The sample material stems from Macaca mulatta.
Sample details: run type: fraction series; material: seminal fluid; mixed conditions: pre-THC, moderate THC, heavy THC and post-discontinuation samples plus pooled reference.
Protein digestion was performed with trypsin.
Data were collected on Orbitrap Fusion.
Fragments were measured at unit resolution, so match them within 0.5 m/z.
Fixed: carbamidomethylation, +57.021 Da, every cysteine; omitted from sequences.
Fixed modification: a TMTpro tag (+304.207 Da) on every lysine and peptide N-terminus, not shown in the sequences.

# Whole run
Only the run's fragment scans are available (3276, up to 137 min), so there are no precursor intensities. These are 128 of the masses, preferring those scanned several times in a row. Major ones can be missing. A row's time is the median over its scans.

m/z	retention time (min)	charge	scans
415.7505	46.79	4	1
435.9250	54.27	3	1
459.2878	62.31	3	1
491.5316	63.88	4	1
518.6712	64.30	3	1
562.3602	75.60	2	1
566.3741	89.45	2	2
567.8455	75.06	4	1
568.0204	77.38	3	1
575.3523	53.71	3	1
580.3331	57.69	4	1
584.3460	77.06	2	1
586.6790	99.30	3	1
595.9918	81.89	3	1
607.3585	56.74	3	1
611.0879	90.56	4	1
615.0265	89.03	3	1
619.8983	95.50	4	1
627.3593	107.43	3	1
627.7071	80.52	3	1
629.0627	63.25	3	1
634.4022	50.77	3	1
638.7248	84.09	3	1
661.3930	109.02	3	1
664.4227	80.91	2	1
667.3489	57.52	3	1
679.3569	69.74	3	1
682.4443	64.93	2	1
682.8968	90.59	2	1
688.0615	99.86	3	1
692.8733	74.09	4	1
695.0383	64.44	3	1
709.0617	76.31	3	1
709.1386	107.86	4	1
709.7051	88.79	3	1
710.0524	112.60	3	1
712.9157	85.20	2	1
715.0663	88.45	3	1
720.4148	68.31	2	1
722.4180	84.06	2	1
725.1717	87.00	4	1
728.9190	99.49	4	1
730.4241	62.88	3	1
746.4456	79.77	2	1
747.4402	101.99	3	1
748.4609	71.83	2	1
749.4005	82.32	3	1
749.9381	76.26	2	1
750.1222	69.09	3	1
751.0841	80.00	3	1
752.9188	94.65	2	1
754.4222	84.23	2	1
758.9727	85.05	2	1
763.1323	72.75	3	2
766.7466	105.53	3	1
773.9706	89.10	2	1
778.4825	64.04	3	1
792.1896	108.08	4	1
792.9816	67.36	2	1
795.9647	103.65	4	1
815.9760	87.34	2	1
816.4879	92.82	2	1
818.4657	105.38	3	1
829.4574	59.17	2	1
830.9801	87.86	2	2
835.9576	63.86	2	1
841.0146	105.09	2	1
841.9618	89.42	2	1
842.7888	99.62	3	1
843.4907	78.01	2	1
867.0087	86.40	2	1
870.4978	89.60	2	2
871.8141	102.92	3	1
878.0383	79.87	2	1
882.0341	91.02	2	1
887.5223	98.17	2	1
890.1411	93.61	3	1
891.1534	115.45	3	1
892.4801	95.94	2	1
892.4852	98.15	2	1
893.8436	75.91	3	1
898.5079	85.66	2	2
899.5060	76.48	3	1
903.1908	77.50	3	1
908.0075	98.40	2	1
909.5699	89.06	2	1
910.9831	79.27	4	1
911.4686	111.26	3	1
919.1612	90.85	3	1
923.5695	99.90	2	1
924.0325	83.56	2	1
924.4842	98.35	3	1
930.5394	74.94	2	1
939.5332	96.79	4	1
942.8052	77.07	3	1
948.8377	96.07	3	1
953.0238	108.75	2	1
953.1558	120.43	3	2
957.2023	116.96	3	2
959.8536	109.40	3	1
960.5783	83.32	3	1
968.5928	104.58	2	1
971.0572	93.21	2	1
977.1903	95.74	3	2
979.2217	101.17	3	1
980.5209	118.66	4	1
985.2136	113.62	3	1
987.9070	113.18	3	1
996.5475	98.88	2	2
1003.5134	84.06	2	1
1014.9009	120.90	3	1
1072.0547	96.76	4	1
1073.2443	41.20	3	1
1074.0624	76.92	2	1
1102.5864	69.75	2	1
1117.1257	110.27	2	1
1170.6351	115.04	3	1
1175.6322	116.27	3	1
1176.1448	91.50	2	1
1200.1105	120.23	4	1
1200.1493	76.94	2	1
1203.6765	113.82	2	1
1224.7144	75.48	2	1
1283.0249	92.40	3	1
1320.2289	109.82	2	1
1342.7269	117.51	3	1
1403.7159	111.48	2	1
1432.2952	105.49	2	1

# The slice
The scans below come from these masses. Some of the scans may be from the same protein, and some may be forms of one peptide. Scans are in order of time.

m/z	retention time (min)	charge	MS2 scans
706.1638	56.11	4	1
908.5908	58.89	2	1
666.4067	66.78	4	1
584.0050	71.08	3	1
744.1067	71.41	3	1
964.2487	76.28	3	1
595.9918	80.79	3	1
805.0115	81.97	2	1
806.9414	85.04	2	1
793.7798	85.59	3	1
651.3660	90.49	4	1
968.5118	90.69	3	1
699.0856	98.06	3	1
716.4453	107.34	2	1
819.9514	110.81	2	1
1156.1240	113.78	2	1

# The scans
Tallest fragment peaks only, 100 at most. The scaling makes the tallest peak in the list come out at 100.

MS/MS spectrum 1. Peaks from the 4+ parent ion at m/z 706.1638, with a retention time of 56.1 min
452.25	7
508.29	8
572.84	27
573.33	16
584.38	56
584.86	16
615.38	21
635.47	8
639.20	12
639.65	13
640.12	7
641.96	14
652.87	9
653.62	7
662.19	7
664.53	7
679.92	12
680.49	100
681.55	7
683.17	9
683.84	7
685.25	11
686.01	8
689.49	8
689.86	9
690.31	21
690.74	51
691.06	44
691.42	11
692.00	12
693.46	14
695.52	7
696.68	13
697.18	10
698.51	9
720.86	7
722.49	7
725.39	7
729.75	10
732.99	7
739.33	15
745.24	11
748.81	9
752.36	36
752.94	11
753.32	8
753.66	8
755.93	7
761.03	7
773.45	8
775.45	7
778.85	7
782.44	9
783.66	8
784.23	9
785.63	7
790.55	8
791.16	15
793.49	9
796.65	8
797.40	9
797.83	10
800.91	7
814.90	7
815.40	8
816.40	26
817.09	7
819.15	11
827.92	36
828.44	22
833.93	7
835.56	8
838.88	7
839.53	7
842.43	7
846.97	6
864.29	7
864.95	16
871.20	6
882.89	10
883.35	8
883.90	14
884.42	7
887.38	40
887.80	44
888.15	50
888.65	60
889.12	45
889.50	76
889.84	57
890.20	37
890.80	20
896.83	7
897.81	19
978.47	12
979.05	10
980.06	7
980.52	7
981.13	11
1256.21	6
Proposed sequence: FYHPEKEDGKLNK
Probability: 90%
Peak assignments:
584.38	y5^2
641.96	y6^2 +D
690.74	y10^3
452.25	b1 +F
615.38	b2 +Y
752.36	b3 +H
978.47	b5 +PE
827.92	b8^2 +KED

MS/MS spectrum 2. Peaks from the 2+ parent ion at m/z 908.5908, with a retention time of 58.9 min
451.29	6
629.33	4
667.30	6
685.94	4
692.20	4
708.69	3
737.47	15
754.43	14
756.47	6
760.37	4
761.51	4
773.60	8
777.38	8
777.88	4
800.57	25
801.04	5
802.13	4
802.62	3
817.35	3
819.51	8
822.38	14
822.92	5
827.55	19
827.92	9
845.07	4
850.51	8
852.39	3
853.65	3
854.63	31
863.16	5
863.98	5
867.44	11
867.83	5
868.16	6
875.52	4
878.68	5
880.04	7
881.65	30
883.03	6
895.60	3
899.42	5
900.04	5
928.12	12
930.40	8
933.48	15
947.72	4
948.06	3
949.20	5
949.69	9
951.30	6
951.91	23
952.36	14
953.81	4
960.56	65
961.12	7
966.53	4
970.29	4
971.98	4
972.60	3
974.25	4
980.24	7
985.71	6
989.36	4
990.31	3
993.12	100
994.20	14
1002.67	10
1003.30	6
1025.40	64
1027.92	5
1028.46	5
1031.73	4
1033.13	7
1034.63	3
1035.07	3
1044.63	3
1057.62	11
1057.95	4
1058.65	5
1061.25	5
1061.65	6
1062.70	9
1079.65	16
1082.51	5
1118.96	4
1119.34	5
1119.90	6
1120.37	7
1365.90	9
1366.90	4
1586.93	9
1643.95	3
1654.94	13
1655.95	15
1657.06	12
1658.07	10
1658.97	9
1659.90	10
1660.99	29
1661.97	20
Proposed sequence: KLVLSSEK
Probability: 90%
Peak assignments:
451.29	y1 +K
667.30	y3 +SE
754.43	y4 +S
867.44	y5 +L
966.53	y6 +V
1079.65	y7 +L
737.47	b1 +K
850.51	b2 +L
949.69	b3 +V
1062.70	b4 +L
1365.90	b7 +SSE
1061.65	y7-H2O
1044.63	b4-H2O
822.38	a2
1366.90	b7 13C

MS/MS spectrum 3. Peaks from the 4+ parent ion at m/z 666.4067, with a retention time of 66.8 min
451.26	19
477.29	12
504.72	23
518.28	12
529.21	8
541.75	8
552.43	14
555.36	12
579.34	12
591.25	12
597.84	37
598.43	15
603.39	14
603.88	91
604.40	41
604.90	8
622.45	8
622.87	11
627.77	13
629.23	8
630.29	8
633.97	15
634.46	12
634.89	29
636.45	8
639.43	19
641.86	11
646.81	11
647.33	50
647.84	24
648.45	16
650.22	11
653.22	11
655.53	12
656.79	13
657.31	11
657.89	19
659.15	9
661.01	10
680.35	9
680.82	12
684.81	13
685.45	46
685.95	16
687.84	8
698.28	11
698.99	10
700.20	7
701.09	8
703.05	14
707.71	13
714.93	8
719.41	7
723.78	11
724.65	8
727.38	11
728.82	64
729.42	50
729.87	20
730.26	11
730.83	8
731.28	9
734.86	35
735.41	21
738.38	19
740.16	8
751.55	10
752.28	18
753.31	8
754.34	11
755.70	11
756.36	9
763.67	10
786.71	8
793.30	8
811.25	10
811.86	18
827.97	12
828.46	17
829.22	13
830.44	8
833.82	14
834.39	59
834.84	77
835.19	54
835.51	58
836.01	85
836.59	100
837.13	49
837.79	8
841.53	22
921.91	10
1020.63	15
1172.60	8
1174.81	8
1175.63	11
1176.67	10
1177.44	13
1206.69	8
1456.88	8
Proposed sequence: GDKVWVYPPEKK
Probability: 99%
Peak assignments:
451.26	y1 +K
1206.69	y5
603.88	y5^2
685.45	y6^2 +Y
734.86	y7^2 +V
827.97	y8^2 +W
477.29	b2 +GD
597.84	b5^2 +KVW
647.33	b6^2 +V
1456.88	b7 +Y
728.82	b7^2

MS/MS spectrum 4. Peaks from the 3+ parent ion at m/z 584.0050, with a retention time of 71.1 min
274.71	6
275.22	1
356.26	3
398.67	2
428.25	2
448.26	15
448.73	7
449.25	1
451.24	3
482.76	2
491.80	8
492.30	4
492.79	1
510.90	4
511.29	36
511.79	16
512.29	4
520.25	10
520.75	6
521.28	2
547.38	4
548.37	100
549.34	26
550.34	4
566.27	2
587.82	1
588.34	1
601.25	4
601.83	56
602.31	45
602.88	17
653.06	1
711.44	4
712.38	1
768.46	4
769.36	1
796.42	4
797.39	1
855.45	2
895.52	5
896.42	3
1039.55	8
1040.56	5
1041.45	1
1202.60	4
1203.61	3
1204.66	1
Proposed sequence: GGYTLVSGYPK
Probability: 99%
Peak assignments:
451.24	y1 +K
548.37	y2 +P
274.71	y2^2
711.44	y3 +Y
356.26	y3^2
768.46	y4 +G
855.45	y5 +S
796.42	b5
895.52	b6 +V
448.26	b6^2
491.80	b7^2 +S
1039.55	b8 +G
520.25	b8^2
1202.60	b9 +Y
601.83	b9^2
511.29	b8-H2O^2
549.34	y2 13C
712.38	y3 13C
769.36	y4 13C
797.39	b5 13C
896.42	b6 13C
1040.56	b8 13C
1203.61	b9 13C

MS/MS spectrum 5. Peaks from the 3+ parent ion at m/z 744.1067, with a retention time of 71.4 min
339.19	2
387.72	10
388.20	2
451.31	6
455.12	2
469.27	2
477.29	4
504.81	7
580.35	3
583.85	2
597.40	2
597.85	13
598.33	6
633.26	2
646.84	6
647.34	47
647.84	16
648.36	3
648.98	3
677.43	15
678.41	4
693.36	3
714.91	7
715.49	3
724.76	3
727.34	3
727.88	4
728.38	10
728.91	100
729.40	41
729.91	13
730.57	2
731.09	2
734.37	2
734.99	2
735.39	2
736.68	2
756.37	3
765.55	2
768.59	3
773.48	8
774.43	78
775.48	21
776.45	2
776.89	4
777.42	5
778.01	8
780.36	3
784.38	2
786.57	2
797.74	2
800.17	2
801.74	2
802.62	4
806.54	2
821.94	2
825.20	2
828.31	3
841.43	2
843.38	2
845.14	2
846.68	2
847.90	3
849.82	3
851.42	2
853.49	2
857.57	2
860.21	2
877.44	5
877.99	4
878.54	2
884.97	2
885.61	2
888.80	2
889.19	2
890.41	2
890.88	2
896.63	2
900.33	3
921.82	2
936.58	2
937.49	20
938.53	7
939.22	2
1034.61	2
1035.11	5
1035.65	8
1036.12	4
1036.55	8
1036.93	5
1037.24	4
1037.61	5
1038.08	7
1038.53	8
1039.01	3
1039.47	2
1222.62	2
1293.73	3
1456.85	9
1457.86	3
Relative to scan 3, this peptide measures about 432.30 Da lighter. The peaks in common include that scan's b2, b5^2, b6^2, b7, b7^2 and y1. Shifted by that mass, divided by the ion's charge: scan 3's y5 to 774.43 (y4 here), y5^2 to 387.72 (y4^2 here).
Proposed sequence: GDKVWVYPPEK
Probability: 99%
Peak assignments:
451.31	y1 +K
580.35	y2 +E
677.43	y3 +P
774.43	y4 +P
387.72	y4^2
937.49	y5 +Y
1036.55	y6 +V
1222.62	y7 +W
877.44	y9^2 +KV
477.29	b2 +GD
504.81	b4^2 +KV
597.85	b5^2 +W
1293.73	b6 +V
647.34	b6^2
1456.85	b7 +Y
728.91	b7^2
777.42	b8^2 +P
678.41	y3 13C
775.48	y4 13C
938.53	y5 13C
1457.86	b7 13C

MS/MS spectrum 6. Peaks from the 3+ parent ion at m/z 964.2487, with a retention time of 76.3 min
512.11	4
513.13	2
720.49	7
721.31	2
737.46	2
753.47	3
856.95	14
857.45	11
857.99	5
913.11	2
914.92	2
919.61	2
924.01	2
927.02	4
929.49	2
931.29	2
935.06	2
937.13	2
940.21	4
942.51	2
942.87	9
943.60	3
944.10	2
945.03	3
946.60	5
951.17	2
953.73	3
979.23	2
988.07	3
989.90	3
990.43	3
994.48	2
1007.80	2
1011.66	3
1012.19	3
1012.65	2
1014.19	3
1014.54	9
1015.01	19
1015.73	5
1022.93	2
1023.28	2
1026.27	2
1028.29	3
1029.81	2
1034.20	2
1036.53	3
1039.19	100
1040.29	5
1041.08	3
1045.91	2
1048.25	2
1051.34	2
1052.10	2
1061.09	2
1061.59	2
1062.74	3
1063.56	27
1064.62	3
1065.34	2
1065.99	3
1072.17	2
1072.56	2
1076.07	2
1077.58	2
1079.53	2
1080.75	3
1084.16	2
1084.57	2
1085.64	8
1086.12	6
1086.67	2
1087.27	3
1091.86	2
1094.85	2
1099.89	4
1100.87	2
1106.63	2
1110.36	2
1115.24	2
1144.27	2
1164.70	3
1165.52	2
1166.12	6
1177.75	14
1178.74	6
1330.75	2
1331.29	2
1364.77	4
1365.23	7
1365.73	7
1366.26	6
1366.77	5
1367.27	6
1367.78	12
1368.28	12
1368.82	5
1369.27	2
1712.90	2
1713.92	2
Proposed sequence: KVLLDGVQNPRPEDLVGK selected as M+1
Probability: 40%
Peak assignments:
720.49	y4
1712.90	y13
856.95	y13^2
737.46	b1 +K
1062.74	b4 +VLL
1177.75	b5 +D
1085.64	b14^2
946.60	y6-H2O
721.31	y4 13C
1178.74	b5 13C
1713.92	y13 13C

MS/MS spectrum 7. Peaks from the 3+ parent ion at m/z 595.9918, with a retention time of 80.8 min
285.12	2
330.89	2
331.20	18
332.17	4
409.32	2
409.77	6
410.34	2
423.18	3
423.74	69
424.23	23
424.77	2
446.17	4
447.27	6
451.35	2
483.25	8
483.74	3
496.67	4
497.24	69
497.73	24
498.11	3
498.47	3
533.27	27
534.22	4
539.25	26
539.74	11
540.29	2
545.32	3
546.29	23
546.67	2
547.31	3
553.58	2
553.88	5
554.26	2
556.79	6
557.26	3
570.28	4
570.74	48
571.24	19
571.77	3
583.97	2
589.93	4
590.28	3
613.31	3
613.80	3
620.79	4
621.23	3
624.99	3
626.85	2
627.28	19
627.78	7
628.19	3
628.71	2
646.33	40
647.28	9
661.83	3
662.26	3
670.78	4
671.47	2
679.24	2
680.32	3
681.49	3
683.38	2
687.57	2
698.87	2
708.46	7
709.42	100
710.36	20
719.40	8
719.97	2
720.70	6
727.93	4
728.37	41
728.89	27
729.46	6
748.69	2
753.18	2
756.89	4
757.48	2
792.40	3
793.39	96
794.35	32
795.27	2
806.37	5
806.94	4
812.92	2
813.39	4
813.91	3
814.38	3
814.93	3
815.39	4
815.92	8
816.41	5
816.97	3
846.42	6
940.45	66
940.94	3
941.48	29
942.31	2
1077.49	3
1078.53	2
Proposed sequence: AAVYHFFISDGVR
Probability: 99%
Peak assignments:
331.20	y3 +GVR
446.17	y4 +D
533.27	y5 +S
646.33	y6 +I
793.39	y7 +F
940.45	y8 +F
1077.49	y9 +H
539.25	y9^2
620.79	y10^2 +Y
447.27	b2 +AA
546.29	b3 +V
709.42	b4 +Y
846.42	b5 +H
423.74	b5^2
497.24	b6^2 +F
570.74	b7^2 +F
627.28	b8^2 +I
728.37	b10^2 +SD
756.89	b11^2 +G
806.37	b12^2 +V
534.22	y5 13C
647.28	y6 13C
710.36	b4 13C
794.35	y7 13C
1078.53	y9 13C

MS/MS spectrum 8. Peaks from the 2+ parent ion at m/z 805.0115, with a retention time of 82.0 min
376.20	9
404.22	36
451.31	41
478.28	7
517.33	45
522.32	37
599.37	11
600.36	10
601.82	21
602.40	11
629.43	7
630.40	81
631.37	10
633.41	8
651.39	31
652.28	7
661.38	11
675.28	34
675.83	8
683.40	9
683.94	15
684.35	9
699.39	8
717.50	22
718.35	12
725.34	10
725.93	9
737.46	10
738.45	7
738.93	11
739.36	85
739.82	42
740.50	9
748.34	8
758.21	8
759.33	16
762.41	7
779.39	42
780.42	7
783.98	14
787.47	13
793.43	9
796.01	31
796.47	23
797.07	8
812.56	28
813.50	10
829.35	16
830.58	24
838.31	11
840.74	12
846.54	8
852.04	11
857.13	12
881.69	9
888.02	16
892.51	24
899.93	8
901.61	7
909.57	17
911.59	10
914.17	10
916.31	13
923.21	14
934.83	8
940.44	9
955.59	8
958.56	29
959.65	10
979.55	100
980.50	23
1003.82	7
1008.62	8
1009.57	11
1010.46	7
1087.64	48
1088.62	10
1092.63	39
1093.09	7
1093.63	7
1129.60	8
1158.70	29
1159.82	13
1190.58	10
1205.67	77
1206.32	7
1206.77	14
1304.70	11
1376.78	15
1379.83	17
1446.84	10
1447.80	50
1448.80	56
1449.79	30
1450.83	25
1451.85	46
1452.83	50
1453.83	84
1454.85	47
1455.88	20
Proposed sequence: VLISLQEAK
Probability: 99%
Peak assignments:
451.31	y1 +K
522.32	y2 +A
651.39	y3 +E
779.39	y4 +Q
892.51	y5 +L
979.55	y6 +S
1092.63	y7 +I
1205.67	y8 +L
404.22	b1 +V
517.33	b2 +L
630.40	b3 +I
717.50	b4 +S
830.58	b5 +L
958.56	b6 +Q
1087.64	b7 +E
1158.70	b8 +A
633.41	y3-H2O
762.41	y4-NH3
699.39	b4-H2O
812.56	b5-H2O
376.20	a1
602.40	a3
796.01	prec-H2O^2
631.37	b3 13C
652.28	y3 13C
718.35	b4 13C
780.42	y4 13C
813.50	b5-H2O 13C
959.65	b6 13C
980.50	y6 13C
1088.62	b7 13C
1159.82	b8 13C

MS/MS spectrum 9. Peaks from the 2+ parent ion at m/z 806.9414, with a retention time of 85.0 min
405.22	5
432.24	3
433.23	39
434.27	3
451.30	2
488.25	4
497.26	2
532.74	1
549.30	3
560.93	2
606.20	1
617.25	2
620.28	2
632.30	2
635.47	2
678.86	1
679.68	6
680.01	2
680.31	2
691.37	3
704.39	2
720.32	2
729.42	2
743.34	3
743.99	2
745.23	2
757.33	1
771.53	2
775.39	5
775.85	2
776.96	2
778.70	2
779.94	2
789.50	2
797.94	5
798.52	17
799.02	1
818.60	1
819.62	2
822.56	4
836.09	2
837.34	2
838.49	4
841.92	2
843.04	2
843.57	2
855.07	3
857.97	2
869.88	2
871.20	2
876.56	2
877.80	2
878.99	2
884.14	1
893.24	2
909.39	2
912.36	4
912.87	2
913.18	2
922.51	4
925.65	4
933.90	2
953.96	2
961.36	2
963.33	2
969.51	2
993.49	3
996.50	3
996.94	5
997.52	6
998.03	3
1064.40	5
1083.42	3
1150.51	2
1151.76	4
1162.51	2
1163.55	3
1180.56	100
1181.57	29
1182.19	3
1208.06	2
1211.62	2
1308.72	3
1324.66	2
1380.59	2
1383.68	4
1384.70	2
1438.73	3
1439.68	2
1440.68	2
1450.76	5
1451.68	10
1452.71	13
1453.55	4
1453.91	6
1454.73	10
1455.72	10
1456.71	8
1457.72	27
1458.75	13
Proposed sequence: QPSSAFAAFLNR
Probability: 99%
Peak assignments:
549.30	y4
620.28	y5 +A
691.37	y6 +A
838.49	y7 +F
996.50	y9 +SA
1180.56	y11 +PS
433.23	b1 +Q
617.25	b3 +PS
704.39	b4 +S
775.39	b5 +A
922.51	b6 +F
993.49	b7 +A
1064.40	b8 +A
1211.62	b9 +F
1324.66	b10 +L
1438.73	b11 +N
1162.51	y11-H2O
1163.55	y11-NH3
405.22	a1
797.94	prec-H2O^2
434.27	b1 13C
1181.57	y11 13C
1439.68	b11 13C

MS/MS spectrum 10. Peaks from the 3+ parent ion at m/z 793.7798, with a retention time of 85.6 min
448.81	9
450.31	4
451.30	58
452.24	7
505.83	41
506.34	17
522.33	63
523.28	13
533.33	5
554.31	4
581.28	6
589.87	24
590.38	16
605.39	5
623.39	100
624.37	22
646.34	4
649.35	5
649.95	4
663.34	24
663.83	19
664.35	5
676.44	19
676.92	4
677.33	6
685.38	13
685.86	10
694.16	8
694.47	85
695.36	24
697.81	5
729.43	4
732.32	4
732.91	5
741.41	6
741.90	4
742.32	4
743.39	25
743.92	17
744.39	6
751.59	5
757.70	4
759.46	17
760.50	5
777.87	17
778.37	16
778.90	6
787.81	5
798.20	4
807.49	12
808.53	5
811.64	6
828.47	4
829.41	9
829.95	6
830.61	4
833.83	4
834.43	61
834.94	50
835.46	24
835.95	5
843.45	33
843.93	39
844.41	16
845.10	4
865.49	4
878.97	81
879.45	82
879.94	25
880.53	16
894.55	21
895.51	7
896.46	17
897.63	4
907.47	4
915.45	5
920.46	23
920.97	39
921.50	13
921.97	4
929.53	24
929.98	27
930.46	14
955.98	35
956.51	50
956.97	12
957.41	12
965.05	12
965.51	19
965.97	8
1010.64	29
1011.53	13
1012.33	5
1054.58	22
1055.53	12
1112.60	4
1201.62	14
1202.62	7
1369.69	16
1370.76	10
Proposed sequence: VELLHNPAFCSLATAK
Probability: 99%
Peak assignments:
451.30	y1 +K
522.33	y2 +A
623.39	y3 +T
694.47	y4 +A
807.49	y5 +L
894.55	y6 +S
1054.58	y7 +C
1201.62	y8 +F
1369.69	y10 +PA
685.38	y10^2
533.33	b2 +VE
646.34	b3 +L
759.46	b4 +L
896.46	b5 +H
448.81	b5^2
1010.64	b6 +N
505.83	b6^2
554.31	b7^2 +P
589.87	b8^2 +A
663.34	b9^2 +F
743.39	b10^2 +C
843.93	b12^2 +SL
879.45	b13^2 +A
929.98	b14^2 +T
965.51	b15^2 +A
605.39	y3-H2O
777.87	b11-H2O^2
834.43	b12-H2O^2
920.46	b14-H2O^2
955.98	b15-H2O^2
676.44	y4-H2O or y10-H2O^2
452.24	y1 13C
523.28	y2 13C
624.37	y3 13C
695.36	y4 13C
760.50	b4 13C
808.53	y5 13C
895.51	y6 13C
897.63	b5 13C
1011.53	b6 13C
1055.53	y7 13C
1202.62	y8 13C
1370.76	y10 13C

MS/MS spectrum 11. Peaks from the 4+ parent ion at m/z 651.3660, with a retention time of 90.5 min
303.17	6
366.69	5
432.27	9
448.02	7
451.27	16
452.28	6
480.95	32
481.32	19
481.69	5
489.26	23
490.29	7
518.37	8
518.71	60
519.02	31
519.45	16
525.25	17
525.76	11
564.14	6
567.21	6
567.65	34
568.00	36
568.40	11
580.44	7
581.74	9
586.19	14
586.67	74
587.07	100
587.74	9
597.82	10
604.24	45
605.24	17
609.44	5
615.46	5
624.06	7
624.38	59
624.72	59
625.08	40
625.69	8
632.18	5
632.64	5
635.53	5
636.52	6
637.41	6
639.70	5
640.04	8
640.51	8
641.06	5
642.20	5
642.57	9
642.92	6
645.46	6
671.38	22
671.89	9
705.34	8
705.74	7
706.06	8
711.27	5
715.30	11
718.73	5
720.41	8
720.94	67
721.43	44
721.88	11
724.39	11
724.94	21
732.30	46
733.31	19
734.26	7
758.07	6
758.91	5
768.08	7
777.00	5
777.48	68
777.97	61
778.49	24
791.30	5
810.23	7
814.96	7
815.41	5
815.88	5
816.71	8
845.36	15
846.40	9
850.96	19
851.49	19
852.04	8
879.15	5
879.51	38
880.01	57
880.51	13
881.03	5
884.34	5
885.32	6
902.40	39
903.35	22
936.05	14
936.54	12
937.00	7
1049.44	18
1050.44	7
Proposed sequence: KVEGTAFVIFGIQDGEQR
Probability: 99%
Peak assignments:
303.17	y2 +QR
432.27	y3 +E
489.26	y4 +G
604.24	y5 +D
732.30	y6 +Q
845.36	y7 +I
902.40	y8 +G
1049.44	y9 +F
525.25	y9^2
581.74	y10^2 +I
705.34	y12^2 +FV
597.82	b6^2
671.38	b7^2 +F
720.94	b8^2 +V
777.48	b9^2 +I
851.49	b10^2 +F
880.01	b11^2 +G
936.05	b12^2 +I
586.19	y5-H2O
715.30	y6-NH3
490.29	y4 13C
605.24	y5 13C
733.31	y6 13C
846.40	y7 13C
903.35	y8 13C
1050.44	y9 13C

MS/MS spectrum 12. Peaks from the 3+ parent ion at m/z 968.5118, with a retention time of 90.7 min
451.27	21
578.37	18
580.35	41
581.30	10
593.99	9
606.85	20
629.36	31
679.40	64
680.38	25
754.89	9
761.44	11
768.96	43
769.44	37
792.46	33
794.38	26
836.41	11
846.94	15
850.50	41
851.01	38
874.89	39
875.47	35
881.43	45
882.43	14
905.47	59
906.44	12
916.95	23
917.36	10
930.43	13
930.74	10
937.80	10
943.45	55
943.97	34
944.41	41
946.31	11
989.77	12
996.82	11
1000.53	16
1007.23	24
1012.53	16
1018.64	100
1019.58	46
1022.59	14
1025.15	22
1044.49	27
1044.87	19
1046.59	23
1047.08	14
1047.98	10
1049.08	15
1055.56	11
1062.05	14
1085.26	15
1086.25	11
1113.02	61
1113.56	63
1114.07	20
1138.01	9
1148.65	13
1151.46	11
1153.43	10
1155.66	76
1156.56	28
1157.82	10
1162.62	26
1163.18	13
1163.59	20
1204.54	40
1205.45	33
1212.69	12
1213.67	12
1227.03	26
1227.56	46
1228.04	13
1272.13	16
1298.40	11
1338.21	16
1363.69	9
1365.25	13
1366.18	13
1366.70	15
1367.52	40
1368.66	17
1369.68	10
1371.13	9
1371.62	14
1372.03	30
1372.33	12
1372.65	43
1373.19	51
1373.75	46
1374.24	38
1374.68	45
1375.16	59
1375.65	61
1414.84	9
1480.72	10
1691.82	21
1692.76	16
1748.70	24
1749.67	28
Proposed sequence: GPGLYLIHGPNLYCYSDVEK
Probability: 99%
Peak assignments:
451.27	y1 +K
580.35	y2 +E
679.40	y3 +V
794.38	y4 +D
881.43	y5 +S
1044.49	y6 +Y
1204.54	y7 +C
1367.52	y8 +Y
1480.72	y9 +L
1691.82	y11 +PN
1748.70	y12 +G
874.89	y12^2
943.45	y13^2 +H
1138.01	y16^2 +YLI
1272.13	y19^2 +PGL
629.36	b4
792.46	b5 +Y
905.47	b6 +L
1018.64	b7 +I
1155.66	b8 +H
578.37	b8^2
1212.69	b9 +G
606.85	b9^2
768.96	b12^2 +PNL
850.50	b13^2 +Y
930.43	b14^2 +C
1055.56	b16^2 +YS
1113.02	b17^2 +D
1162.62	b18^2 +V
1227.56	b19^2 +E
1046.59	b16-H2O^2
581.30	y2 13C
680.38	y3 13C
882.43	y5 13C
906.44	b6 13C
1019.58	b7 13C
1156.56	b8 13C
1205.45	y7 13C
1368.66	y8 13C
1692.76	y11 13C
1749.67	y12 13C

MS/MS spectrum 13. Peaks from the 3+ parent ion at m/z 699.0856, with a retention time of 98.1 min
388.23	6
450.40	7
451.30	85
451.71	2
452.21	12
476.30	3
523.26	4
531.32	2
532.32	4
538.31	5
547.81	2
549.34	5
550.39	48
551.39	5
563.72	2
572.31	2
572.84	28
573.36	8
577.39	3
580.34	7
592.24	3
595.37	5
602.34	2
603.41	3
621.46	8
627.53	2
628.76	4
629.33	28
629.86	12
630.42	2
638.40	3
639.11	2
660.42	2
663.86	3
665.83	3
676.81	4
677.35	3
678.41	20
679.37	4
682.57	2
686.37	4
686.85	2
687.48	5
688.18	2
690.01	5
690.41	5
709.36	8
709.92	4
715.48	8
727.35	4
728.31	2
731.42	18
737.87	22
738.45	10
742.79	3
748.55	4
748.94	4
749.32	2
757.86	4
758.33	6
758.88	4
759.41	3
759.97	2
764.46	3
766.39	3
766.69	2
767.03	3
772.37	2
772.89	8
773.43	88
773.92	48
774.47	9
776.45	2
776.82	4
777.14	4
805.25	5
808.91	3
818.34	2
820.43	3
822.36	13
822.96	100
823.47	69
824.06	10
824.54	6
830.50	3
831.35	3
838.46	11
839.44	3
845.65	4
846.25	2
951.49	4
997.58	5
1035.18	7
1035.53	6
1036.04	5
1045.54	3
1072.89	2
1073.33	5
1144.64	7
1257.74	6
Proposed sequence: LIAIDSQVLCGAVK
Probability: 99%
Peak assignments:
451.30	y1 +K
550.39	y2 +V
621.46	y3 +A
678.41	y4 +G
838.46	y5 +C
951.49	y6 +L
531.32	b2 +LI
602.34	b3 +A
715.48	b4 +I
830.50	b5 +D
1045.54	b7 +SQ
1144.64	b8 +V
572.84	b8^2
1257.74	b9 +L
629.33	b9^2
709.36	b10^2 +C
737.87	b11^2 +G
773.43	b12^2 +A
822.96	b13^2 +V
603.41	y3-H2O
551.39	y2 13C
679.37	y4 13C

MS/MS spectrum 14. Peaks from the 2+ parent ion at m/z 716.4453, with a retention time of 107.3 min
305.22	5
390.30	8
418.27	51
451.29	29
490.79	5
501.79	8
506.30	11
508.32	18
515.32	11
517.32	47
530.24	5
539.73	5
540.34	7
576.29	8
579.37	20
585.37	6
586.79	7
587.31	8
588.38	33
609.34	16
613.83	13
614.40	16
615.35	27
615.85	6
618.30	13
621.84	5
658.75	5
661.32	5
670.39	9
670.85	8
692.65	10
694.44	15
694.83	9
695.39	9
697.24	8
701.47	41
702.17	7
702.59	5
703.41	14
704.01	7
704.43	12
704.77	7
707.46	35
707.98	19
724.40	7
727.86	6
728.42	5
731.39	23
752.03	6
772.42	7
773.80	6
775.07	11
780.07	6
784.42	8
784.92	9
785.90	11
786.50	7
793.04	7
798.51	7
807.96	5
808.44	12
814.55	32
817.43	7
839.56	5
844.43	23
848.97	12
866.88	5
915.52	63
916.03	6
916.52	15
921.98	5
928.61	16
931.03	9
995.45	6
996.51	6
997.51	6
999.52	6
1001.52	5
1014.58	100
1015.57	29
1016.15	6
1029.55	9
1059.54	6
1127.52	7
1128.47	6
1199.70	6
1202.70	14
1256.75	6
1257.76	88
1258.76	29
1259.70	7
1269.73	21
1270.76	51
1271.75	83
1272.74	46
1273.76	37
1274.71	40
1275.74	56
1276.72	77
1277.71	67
Proposed sequence: LVALLNTLDR
Probability: 99%
Peak assignments:
618.30	y5
731.39	y6 +L
844.43	y7 +L
915.52	y8 +A
1014.58	y9 +V
418.27	b1 +L
517.32	b2 +V
588.38	b3 +A
701.47	b4 +L
814.55	b5 +L
928.61	b6 +N
1029.55	b7 +T
1257.76	b9 +LD
997.51	y9-NH3
390.30	a1
707.46	prec-H2O^2
1015.57	y9 13C
1258.76	b9 13C

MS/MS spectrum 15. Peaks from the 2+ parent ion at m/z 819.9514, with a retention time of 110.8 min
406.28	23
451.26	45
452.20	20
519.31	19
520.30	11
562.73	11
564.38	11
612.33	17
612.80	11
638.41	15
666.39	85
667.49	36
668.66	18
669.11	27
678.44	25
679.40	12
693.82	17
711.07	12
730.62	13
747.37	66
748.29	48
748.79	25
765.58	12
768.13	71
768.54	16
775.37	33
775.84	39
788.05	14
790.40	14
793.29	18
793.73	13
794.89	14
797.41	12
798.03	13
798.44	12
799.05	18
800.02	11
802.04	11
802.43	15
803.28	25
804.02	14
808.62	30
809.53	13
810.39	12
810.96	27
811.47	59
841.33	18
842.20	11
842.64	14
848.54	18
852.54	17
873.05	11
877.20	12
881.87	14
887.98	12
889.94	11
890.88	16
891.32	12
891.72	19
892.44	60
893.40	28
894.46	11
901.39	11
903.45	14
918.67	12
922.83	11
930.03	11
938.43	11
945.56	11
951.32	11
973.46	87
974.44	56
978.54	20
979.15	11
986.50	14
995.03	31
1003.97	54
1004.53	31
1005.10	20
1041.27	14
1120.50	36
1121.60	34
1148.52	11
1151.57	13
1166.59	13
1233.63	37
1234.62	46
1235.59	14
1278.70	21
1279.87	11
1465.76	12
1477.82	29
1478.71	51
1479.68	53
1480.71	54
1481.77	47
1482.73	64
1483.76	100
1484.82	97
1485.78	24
Proposed sequence: TLFPESWLWR
Probability: 98%
Peak assignments:
747.37	y5
973.46	y7 +PE
1120.50	y8 +F
1233.63	y9 +L
406.28	b1 +T
519.31	b2 +L
666.39	b3 +F
892.44	b5 +PE
1278.70	b8 +SWL
638.41	a3
810.96	prec-H2O^2
667.49	b3 13C
893.40	b5 13C
974.44	y7 13C
1279.87	b8 13C

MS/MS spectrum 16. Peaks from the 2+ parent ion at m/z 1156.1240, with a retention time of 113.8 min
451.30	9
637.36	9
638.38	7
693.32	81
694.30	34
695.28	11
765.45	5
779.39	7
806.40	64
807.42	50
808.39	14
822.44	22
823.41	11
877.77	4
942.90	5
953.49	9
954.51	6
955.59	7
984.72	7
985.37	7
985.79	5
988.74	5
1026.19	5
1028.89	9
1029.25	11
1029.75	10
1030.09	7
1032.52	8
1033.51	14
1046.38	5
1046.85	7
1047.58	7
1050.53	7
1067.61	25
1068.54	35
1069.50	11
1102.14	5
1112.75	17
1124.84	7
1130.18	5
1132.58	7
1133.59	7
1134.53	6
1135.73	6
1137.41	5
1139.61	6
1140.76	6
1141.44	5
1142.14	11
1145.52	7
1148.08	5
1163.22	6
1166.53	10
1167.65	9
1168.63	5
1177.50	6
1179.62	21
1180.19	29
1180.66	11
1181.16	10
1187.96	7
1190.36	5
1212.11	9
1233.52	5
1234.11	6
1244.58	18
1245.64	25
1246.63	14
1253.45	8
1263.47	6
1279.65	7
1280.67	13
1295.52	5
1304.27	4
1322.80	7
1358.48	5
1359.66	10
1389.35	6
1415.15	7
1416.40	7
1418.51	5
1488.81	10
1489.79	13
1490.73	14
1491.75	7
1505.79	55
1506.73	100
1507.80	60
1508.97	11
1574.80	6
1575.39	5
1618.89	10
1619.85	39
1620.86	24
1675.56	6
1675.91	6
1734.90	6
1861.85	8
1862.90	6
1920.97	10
Proposed sequence: SWDIPELVNMGQWK
Probability: 99%
Peak assignments:
451.30	y1 +K
637.36	y2 +W
765.45	y3 +Q
822.44	y4 +G
953.49	y5 +M
1067.61	y6 +N
1166.53	y7 +V
1279.65	y8 +L
1505.79	y10 +PE
1618.89	y11 +I
693.32	b3 +SWD
806.40	b4 +I
1032.52	b6 +PE
1145.52	b7 +L
1244.58	b8 +V
1489.79	b10 +NM
1050.53	y6-NH3
1488.81	y10-NH3
694.30	b3 13C
823.41	y4 13C
954.51	y5 13C
1167.65	y7 13C
1490.73	b10 13C

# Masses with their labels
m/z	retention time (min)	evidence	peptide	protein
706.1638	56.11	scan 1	FYHPEKEDGKLNK	Complement C3 (H9EXI6)
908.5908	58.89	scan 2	KLVLSSEK	Complement C3 (H9EXI6)
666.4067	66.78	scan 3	GDKVWVYPPEKK	Hemopexin (G7NE15)
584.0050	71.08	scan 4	GGYTLVSGYPK	Hemopexin (G7NE15)
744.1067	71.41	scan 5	GDKVWVYPPEK	Hemopexin (G7NE15)
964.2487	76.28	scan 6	KVLLDGVQNPRPEDLVGK selected as M+1 (only a guess)	Complement C3 (H9EXI6), if the peptide is right
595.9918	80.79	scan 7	AAVYHFFISDGVR	Complement C3 (H9EXI6)
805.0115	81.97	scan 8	VLISLQEAK	Complement C3 (H9EXI6)
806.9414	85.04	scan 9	QPSSAFAAFLNR	Complement C3 (H9EXI6)
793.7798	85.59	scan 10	VELLHNPAFCSLATAK	Complement C3 (H9EXI6)
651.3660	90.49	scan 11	KVEGTAFVIFGIQDGEQR	Complement C3 (H9EXI6)
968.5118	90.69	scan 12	GPGLYLIHGPNLYCYSDVEK	Hemopexin (G7NE15)
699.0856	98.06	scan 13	LIAIDSQVLCGAVK	Complement C3 (H9EXI6)
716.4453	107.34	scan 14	LVALLNTLDR	Serine/threonine-protein phosphatase 2A activator (G7NFK4)
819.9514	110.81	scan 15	TLFPESWLWR	a variant or close relative of Complement C3 (H9EXI6)
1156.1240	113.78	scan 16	SWDIPELVNMGQWK	Complement C3 (H9EXI6)

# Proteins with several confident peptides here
- Scans 1, 2, 7, 8, 9, 10, 11, 13, 15 and 16: 10 peptides of Complement C3 (C3, H9EXI6) or of its close relatives. Scan 6 may belong here too.
- Scans 3, 4, 5 and 12: 4 peptides of Hemopexin (EGK_06541, G7NE15). These scans cover residues 113-124, 333-343 and 422-441 of its 462 residues.